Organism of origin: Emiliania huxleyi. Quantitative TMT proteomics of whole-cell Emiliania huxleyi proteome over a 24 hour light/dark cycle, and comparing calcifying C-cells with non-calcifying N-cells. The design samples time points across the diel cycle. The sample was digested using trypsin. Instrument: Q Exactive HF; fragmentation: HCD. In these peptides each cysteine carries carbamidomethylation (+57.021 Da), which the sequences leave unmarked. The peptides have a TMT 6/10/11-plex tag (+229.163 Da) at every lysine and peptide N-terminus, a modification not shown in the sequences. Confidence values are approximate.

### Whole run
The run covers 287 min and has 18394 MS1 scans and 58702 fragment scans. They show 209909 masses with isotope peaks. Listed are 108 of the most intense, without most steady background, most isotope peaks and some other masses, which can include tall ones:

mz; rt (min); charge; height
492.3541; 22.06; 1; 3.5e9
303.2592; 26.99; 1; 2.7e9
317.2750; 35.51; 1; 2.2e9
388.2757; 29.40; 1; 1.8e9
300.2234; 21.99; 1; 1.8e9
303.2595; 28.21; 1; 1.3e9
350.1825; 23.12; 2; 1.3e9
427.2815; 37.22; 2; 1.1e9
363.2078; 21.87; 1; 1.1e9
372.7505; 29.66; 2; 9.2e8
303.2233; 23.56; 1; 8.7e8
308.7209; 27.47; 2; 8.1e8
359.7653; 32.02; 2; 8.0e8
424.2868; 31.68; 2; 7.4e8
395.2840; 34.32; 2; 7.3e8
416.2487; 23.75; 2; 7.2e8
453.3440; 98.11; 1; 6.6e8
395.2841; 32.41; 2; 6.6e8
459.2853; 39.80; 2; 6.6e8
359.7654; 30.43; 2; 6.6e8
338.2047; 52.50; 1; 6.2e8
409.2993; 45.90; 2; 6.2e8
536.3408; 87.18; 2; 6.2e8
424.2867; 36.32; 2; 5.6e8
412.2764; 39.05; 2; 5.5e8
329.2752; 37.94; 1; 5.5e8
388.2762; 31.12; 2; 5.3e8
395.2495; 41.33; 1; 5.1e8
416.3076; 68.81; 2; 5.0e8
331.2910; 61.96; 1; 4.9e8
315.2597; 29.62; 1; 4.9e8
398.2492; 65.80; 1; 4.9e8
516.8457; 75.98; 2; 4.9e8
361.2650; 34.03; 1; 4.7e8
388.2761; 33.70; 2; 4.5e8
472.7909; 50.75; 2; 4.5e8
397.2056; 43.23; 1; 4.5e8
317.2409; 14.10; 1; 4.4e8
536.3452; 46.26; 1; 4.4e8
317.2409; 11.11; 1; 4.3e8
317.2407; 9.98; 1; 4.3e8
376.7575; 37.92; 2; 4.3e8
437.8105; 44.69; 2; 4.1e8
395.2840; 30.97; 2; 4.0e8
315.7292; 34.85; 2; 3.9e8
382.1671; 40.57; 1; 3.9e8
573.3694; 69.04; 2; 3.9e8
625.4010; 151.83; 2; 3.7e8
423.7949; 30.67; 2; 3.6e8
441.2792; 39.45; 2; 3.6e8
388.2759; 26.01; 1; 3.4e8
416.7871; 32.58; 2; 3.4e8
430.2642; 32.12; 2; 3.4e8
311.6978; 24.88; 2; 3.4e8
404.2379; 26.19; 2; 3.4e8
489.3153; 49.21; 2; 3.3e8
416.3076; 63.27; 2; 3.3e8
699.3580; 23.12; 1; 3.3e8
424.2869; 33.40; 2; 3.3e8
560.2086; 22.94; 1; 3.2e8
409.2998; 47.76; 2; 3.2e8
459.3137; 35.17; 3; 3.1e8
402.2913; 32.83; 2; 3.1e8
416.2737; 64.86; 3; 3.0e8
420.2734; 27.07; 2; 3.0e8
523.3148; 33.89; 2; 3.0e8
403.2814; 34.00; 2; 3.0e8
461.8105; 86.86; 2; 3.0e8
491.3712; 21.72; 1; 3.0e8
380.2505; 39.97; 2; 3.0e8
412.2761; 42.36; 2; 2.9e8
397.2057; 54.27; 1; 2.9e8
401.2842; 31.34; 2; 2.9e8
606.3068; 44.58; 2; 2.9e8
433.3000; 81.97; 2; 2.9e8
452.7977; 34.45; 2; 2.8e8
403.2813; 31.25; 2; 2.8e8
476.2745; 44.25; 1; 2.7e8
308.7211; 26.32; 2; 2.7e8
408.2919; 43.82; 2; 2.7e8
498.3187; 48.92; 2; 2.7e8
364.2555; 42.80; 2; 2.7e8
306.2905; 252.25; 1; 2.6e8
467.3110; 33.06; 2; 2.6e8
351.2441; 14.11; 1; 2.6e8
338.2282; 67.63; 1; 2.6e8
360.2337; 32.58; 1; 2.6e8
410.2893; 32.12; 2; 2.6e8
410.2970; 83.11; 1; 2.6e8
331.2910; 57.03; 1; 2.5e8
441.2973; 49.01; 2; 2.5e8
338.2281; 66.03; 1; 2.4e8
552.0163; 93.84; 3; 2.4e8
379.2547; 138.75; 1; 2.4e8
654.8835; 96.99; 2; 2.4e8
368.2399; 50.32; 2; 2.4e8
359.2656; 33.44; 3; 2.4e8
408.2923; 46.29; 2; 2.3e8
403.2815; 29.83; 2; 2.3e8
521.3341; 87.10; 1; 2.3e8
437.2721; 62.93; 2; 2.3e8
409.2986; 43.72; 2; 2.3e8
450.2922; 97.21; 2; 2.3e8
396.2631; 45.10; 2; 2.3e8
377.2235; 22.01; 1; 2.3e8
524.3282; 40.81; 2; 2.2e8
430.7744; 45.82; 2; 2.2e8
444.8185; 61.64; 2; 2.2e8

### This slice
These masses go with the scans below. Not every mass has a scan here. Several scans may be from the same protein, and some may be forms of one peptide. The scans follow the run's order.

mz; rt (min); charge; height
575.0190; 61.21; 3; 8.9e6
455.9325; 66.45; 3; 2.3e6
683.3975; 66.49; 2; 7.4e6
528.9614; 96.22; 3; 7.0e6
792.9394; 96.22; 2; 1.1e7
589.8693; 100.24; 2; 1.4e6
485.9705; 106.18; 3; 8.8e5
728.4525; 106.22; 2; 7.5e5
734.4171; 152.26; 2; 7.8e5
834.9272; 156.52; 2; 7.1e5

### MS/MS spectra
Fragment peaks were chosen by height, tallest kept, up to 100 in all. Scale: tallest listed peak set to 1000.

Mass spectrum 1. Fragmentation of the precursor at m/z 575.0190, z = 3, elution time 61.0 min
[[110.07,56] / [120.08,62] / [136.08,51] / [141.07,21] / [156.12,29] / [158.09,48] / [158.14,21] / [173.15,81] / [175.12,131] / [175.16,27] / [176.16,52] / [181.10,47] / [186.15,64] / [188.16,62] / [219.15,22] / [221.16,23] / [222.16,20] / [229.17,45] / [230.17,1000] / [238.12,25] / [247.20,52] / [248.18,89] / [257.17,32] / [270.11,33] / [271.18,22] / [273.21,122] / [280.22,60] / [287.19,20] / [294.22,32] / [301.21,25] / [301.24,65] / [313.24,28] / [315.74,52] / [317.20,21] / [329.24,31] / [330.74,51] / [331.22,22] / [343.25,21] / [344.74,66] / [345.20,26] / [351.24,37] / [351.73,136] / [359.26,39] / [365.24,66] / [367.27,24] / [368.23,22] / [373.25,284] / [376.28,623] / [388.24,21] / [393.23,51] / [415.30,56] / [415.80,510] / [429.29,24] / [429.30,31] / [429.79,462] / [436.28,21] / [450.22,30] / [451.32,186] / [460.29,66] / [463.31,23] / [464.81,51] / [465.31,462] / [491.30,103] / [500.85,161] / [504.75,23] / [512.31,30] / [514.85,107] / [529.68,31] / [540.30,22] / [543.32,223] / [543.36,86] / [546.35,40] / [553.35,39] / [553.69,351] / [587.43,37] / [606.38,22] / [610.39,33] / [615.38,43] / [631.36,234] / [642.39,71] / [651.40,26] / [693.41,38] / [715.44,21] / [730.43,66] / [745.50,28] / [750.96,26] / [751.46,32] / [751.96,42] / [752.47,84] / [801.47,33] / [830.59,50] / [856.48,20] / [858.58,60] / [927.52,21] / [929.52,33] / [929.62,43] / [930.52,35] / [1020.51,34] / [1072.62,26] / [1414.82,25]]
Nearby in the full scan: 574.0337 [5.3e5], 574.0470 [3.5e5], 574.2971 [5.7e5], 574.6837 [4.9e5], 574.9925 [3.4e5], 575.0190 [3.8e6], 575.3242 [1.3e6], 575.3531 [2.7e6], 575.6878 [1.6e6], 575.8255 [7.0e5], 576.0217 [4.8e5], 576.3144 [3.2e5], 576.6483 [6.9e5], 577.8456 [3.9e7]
Top hit: KTGLAVGM[Oxidation]DK
P(correct): 99%
From: 60S ribosomal protein L36 (EMIHUDRAFT_442529, R1D5U5)
Labelled peaks: 230.17 = cleaved tag, 294.22 = b1^2, 344.74 = b2^2, 373.25 = b3^2, 376.28 = y1, 429.79 = b4^2, 465.31 = b5^2, 491.30 = y2, 514.85 = b6^2, 543.36 = b7^2, 553.69 = prec-64^3, 587.43 = b1, 631.36 = y4-64, 730.43 = y5-64, 745.50 = b3, 801.47 = y6-64, 830.59 = a4, 858.58 = b4, 929.62 = b5, 1072.62 = y9-64

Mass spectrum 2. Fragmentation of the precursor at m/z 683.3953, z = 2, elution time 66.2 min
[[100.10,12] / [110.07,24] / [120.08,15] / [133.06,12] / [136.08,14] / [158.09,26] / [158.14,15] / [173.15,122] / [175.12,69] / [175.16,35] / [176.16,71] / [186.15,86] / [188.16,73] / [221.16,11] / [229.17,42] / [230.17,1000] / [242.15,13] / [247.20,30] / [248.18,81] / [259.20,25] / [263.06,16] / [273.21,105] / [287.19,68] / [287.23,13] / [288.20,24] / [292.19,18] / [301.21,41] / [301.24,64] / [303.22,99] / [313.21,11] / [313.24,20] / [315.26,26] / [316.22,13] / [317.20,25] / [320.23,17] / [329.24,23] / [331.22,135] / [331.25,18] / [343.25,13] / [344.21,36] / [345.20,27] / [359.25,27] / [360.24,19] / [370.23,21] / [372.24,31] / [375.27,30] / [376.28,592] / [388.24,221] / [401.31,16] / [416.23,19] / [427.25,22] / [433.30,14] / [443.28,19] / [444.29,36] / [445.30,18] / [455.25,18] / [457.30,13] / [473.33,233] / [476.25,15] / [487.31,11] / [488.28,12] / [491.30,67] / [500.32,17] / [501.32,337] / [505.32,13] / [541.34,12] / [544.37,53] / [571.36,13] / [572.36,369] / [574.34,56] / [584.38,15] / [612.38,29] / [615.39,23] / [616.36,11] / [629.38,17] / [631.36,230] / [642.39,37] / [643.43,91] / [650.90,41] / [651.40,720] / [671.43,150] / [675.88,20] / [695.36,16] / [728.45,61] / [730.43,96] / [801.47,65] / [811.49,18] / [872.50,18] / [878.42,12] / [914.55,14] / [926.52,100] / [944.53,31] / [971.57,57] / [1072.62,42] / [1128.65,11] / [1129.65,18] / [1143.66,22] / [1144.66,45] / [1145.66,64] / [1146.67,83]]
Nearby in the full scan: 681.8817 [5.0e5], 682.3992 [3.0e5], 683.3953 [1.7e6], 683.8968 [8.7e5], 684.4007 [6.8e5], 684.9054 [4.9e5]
Compared with scan 1, the neutral mass is about 357.26 Da lighter. The peaks in common include scan 1's y1 and y2. Shifted by that mass: scan 1's b3 to 388.24 (b2 here), b4 to 501.32 (b3 here), b5 to 572.36 (b4 here).
Top hit: TGLAVGM[Oxidation]DK
P(correct): 99%
From: 60S ribosomal protein L36 (EMIHUDRAFT_442529, R1D5U5)
Labelled peaks: 230.17 = cleaved tag, 242.15 = internal-GLA, 303.22 = a1, 331.22 = b1, 359.25 = y1-17, 360.24 = a2, 370.23 = b2-18, 376.28 = y1, 388.24 = b2, 473.33 = a3, 491.30 = y2, 501.32 = b3, 544.37 = a4, 572.36 = b4, 574.34 = y3-64, 631.36 = y4-64, 643.43 = a5, 651.40 = prec-64^2, 671.43 = b5, 695.36 = y4, 728.45 = b6, 730.43 = y5-64, 801.47 = y6-64, 811.49 = b7-64, 914.55 = y7-64, 926.52 = b8-64, 971.57 = y8-64

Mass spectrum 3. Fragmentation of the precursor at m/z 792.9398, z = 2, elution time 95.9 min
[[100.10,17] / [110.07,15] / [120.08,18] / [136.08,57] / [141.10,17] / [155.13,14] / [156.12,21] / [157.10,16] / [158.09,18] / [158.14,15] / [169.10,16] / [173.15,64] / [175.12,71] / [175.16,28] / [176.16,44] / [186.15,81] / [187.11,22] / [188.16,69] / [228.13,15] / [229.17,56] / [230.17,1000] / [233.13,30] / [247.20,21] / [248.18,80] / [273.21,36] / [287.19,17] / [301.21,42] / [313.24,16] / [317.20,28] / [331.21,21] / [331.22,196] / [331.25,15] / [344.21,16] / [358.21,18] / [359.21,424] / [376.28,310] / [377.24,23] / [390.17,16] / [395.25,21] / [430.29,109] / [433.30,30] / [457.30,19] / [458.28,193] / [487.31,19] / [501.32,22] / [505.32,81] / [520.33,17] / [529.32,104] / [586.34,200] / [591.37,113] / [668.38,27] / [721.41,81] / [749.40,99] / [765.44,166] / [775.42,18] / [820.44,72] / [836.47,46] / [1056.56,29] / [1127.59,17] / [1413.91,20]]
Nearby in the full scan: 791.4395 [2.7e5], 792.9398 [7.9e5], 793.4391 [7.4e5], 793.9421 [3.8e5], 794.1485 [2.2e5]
Top hit: EVAGYAPYEK
P(correct): 99%
From: 60S ribosomal protein L36 (EMIHUDRAFT_442529, R1D5U5)
Labelled peaks: 136.08 = imm(Y), 141.10 = internal-AP-28, 169.10 = internal-AP, 228.13 = internal-VAG, 230.17 = cleaved tag, 331.22 = a1, 359.21 = b1, 376.28 = y1, 390.17 = internal-PYE, 430.29 = a2, 458.28 = b2, 487.31 = y2-18, 501.32 = a3, 505.32 = y2, 529.32 = b3, 586.34 = b4, 668.38 = y3, 721.41 = a5, 749.40 = b5, 765.44 = y4, 820.44 = b6, 836.47 = y5, 1056.56 = y7, 1127.59 = y8

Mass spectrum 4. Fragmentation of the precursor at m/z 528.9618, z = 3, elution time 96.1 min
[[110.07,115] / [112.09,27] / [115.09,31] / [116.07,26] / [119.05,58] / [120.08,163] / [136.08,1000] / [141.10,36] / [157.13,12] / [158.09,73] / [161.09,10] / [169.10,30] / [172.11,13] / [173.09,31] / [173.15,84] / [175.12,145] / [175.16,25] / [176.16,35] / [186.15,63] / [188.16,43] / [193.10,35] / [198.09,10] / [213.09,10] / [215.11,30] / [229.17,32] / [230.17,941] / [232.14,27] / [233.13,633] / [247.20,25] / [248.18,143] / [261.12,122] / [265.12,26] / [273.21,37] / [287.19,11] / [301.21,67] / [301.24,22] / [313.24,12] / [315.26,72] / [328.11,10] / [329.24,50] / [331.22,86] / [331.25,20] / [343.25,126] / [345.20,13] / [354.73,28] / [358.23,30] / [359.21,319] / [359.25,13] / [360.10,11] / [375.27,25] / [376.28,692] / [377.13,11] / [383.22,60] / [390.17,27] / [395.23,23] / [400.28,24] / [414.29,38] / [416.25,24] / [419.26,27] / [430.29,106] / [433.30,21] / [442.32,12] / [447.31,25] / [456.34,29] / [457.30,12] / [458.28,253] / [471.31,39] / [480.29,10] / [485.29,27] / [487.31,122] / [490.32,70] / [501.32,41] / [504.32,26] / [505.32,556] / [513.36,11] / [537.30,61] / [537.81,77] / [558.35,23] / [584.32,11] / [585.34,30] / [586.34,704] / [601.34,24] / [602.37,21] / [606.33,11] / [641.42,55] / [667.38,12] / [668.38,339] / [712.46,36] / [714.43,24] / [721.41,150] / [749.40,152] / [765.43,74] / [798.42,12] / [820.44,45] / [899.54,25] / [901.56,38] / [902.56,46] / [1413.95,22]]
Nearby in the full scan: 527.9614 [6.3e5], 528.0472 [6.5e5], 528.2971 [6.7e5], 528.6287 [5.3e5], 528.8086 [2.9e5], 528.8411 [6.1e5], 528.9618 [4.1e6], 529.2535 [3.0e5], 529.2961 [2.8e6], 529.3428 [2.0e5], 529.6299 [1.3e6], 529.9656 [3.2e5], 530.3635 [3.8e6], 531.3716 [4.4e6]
Same neutral mass as scan 3, in a different charge state and at about the same time. The peaks in common include scan 3's b2, b4, b5, b6, y1, y2, y3 and y4.
Top hit: EVAGYAPYEK
P(correct): 99%
From: 60S ribosomal protein L36 (EMIHUDRAFT_442529, R1D5U5)
Labelled peaks: 136.08 = imm(Y), 141.10 = internal-AP-28, 169.10 = internal-AP, 230.17 = cleaved tag, 233.13 = internal-PY-28, 261.12 = internal-PY, 331.22 = a1, 359.21 = b1, 359.25 = y1-17, 376.28 = y1, 383.22 = y4^2, 390.17 = internal-PYE, 430.29 = a2, 458.28 = b2, 487.31 = y2-18, 501.32 = a3, 505.32 = y2, 558.35 = a4, 586.34 = b4, 668.38 = y3, 721.41 = a5, 749.40 = b5, 765.43 = y4, 820.44 = b6

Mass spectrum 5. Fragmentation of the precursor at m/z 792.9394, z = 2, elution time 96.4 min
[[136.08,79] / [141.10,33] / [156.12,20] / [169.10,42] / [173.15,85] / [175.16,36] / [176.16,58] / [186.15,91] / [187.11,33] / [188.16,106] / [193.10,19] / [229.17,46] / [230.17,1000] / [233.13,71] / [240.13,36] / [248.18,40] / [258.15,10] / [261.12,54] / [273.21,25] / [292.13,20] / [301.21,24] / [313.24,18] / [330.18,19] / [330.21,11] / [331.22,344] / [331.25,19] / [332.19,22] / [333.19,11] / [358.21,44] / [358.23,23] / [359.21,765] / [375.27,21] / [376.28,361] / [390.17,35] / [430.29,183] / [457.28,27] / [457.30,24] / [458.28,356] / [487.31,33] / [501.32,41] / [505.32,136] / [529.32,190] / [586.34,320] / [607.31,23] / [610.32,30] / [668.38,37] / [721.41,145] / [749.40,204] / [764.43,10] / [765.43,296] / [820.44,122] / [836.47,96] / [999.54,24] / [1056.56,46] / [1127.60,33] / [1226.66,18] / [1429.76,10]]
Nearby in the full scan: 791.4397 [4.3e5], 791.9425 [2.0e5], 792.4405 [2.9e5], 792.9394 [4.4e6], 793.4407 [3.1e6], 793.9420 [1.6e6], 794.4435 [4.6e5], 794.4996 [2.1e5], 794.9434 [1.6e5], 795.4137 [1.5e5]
The same neutral mass as scan 4, at another charge and at about the same time. Recurring here: that scan's b2, b4, b5, b6, y1, y2, y3 and y4.
Top hit: EVAGYAPYEK
P(correct): 99%
From: 60S ribosomal protein L36 (EMIHUDRAFT_442529, R1D5U5)
Labelled peaks: 136.08 = imm(Y), 141.10 = internal-AP-28, 169.10 = internal-AP, 230.17 = cleaved tag, 233.13 = internal-PY-28, 261.12 = internal-PY, 292.13 = internal-AGY, 331.22 = a1, 359.21 = b1, 376.28 = y1, 390.17 = internal-PYE, 430.29 = a2, 458.28 = b2, 487.31 = y2-18, 501.32 = a3, 505.32 = y2, 529.32 = b3, 586.34 = b4, 668.38 = y3, 721.41 = a5, 749.40 = b5, 765.43 = y4, 820.44 = b6, 836.47 = y5, 999.54 = y6, 1056.56 = y7, 1127.60 = y8, 1226.66 = y9

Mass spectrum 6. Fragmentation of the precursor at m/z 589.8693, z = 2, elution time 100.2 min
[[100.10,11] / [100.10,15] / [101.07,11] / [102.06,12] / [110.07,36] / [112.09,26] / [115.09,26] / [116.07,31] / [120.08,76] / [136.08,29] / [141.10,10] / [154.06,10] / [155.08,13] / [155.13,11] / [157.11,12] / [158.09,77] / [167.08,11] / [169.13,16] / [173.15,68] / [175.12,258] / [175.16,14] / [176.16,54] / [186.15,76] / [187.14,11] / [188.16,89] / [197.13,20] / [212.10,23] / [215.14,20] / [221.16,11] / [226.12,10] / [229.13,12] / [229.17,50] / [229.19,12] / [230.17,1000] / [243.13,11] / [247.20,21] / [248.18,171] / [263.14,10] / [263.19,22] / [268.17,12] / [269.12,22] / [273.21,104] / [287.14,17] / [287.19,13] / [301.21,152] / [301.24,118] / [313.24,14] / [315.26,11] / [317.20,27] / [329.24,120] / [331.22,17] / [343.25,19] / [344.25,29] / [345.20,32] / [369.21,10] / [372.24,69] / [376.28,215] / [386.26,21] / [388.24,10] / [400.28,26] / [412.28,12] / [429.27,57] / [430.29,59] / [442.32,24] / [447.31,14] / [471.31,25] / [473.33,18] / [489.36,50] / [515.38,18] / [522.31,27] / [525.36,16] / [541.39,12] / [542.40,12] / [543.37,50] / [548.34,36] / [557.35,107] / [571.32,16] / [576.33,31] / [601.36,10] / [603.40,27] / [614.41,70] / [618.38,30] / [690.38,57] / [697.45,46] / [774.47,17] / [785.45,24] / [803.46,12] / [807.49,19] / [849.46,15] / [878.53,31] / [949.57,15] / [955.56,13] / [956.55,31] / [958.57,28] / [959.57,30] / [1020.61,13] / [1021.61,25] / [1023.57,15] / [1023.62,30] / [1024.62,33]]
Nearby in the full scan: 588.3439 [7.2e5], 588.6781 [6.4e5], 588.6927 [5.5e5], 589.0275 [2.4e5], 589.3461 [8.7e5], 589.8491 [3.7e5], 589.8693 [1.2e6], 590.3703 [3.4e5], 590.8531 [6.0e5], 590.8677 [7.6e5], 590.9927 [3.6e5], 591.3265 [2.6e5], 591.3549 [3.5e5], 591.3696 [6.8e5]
Top hit: AAGFNLK
P(correct): 98%
From: Uncharacterized protein (EMIHUDRAFT_231839, R1D963)
Labelled peaks: 120.08 = imm(F), 230.17 = cleaved tag, 273.21 = a1, 301.21 = b1, 344.25 = a2, 372.24 = b2, 376.28 = y1, 429.27 = b3, 489.36 = y2, 548.34 = a4, 576.33 = b4, 603.40 = y3, 690.38 = b5, 785.45 = b6-18, 803.46 = b6, 807.49 = y5, 878.53 = y6

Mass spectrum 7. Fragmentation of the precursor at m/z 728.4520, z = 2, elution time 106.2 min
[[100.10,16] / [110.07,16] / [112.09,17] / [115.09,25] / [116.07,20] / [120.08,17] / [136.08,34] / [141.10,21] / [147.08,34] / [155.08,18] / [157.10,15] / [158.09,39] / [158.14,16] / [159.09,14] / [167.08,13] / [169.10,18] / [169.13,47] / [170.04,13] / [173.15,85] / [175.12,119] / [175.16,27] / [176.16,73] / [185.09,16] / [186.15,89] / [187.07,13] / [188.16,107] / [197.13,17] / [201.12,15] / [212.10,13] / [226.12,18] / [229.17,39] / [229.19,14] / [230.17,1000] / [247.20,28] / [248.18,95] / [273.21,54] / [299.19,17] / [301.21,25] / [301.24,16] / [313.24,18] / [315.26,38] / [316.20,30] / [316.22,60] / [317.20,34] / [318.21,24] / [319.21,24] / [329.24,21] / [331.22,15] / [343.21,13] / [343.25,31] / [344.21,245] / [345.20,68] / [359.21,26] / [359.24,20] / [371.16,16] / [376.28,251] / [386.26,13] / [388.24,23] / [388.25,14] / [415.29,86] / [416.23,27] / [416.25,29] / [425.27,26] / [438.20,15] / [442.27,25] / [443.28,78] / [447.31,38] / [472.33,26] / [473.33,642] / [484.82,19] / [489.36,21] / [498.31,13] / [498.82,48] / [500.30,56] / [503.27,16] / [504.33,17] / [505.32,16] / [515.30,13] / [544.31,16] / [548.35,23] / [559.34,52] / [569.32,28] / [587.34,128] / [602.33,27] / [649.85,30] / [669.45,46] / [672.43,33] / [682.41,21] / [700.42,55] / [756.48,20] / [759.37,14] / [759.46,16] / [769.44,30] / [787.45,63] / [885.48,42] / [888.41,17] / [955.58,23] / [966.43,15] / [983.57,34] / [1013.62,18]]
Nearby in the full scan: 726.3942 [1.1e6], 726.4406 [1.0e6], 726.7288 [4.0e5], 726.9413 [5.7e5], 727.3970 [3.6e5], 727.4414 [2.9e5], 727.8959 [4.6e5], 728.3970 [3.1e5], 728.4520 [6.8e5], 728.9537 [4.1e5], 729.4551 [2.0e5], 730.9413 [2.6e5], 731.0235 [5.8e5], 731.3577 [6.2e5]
Top hit: NVGSLSPVPK
P(correct): 99%
From: Uncharacterized protein (EMIHUDRAFT_231839, R1D963)
Labelled peaks: 230.17 = cleaved tag, 316.22 = a1, 344.21 = b1, 376.28 = y1, 415.29 = a2, 443.28 = b2, 473.33 = y2, 498.31 = y8-18^2, 500.30 = b3, 559.34 = a4, 569.32 = b4-18, 587.34 = b4, 669.45 = y4, 672.43 = a5, 682.41 = b5-18, 700.42 = b5, 756.48 = y5, 759.46 = a6, 769.44 = b6-18, 787.45 = b6, 955.58 = a8, 983.57 = b8, 1013.62 = y8

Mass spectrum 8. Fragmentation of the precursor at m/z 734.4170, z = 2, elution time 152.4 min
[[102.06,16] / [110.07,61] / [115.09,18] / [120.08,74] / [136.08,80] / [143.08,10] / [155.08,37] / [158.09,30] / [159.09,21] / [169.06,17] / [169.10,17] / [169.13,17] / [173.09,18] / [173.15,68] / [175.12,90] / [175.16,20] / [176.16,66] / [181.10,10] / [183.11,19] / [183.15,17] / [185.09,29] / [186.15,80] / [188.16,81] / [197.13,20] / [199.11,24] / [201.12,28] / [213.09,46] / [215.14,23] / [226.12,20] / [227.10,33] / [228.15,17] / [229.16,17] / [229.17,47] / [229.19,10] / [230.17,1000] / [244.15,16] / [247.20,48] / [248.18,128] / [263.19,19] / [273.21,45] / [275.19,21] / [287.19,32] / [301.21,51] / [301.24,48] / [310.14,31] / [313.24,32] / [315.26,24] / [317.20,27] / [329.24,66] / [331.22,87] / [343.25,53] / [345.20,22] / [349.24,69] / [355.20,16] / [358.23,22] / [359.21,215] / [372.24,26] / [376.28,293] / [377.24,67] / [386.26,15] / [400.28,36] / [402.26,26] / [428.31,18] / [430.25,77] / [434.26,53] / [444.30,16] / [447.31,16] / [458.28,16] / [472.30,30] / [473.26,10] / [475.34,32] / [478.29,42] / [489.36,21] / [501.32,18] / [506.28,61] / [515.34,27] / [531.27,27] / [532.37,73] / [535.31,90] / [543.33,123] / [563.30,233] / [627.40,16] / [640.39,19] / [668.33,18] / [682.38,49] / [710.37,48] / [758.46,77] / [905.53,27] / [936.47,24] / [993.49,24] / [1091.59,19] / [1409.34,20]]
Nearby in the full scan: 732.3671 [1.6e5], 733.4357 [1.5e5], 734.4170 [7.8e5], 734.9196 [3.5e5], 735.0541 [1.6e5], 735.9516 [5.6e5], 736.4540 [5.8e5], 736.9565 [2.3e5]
Top hit: FGEFPEGVK
P(correct): 99%
From: Uncharacterized protein (EMIHUDRAFT_231839, R1D963)
Labelled peaks: 102.06 = imm(E), 120.08 = imm(F), 230.17 = cleaved tag, 349.24 = a1, 376.28 = y1, 377.24 = b1, 434.26 = b2, 475.34 = y2, 515.34 = y3-17, 532.37 = y3, 535.31 = a3, 563.30 = b3, 682.38 = a4, 710.37 = b4, 758.46 = y5, 905.53 = y6, 936.47 = b6, 993.49 = b7, 1091.59 = y8

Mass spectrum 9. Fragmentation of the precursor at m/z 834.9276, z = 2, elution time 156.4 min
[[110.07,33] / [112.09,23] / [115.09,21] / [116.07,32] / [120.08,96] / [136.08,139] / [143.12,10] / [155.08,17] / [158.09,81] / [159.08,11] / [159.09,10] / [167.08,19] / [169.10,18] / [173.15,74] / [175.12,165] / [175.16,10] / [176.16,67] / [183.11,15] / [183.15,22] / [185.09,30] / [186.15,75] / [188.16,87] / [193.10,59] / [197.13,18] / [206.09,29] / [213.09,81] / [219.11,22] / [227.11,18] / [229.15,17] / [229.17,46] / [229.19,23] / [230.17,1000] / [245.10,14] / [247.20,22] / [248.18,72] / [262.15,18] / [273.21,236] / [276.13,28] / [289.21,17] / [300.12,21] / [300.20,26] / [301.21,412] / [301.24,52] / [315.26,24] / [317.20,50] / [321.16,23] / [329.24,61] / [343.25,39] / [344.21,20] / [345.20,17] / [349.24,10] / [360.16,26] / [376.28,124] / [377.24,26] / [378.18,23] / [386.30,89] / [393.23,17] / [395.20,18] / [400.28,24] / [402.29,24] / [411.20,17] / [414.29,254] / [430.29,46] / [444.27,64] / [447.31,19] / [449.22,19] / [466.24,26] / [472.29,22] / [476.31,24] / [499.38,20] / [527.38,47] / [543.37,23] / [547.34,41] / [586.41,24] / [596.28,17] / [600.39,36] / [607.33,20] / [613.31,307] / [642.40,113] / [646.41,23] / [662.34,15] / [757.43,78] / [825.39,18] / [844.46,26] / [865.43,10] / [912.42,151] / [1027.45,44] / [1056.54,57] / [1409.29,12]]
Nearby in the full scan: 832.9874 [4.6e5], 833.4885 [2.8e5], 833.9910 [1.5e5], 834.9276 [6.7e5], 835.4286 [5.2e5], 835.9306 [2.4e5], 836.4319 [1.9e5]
Top hit: ALIDDSPDFAGYR
P(correct): 99%
From: Uncharacterized protein (EMIHUDRAFT_231839, R1D963)
Labelled peaks: 112.09 = imm(R-17), 120.08 = imm(F), 136.08 = imm(Y), 158.09 = y1-17, 167.08 = internal-SP-18, 175.12 = y1, 185.09 = internal-SP, 213.09 = internal-PD, 219.11 = internal-FA, 230.17 = cleaved tag, 273.21 = a1, 276.13 = internal-FAG, 300.12 = internal-DSP, 301.21 = b1, 321.16 = y2-17, 360.16 = internal-PDF, 378.18 = y3-17, 386.30 = a2, 395.20 = y3, 414.29 = b2, 449.22 = y4-17, 466.24 = y4, 499.38 = a3, 527.38 = b3, 596.28 = y5-17, 613.31 = y5, 642.40 = b4, 757.43 = b5, 825.39 = y7, 844.46 = b6, 912.42 = y8, 1027.45 = y9, 1056.54 = b8

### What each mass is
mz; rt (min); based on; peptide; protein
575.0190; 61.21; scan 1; KTGLAVGM[Oxidation]DK; 60S ribosomal protein L36 (R1D5U5)
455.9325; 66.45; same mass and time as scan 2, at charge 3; TGLAVGM[Oxidation]DK; 60S ribosomal protein L36 (R1D5U5)
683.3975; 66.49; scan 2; TGLAVGM[Oxidation]DK; 60S ribosomal protein L36 (R1D5U5)
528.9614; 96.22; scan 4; EVAGYAPYEK; 60S ribosomal protein L36 (R1D5U5)
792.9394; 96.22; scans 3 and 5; EVAGYAPYEK; 60S ribosomal protein L36 (R1D5U5)
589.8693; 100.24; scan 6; AAGFNLK; Uncharacterized protein (R1D963)
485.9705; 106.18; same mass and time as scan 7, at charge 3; NVGSLSPVPK; Uncharacterized protein (R1D963)
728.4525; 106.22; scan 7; NVGSLSPVPK; Uncharacterized protein (R1D963)
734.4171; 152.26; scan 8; FGEFPEGVK; Uncharacterized protein (R1D963)
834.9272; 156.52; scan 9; ALIDDSPDFAGYR; Uncharacterized protein (R1D963)

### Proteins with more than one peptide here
- Scans 1, 2, 3, 4 and 5: 3 peptides of 60S ribosomal protein L36 (EMIHUDRAFT_442529, R1D5U5). These scans cover residues 18-27 and 60-69 of its 114 residues.
- Scans 6, 7, 8 and 9: 4 peptides of Uncharacterized protein (EMIHUDRAFT_231839, R1D963). These scans cover residues 217-236, 265-274 and 278-286 of its 324 residues.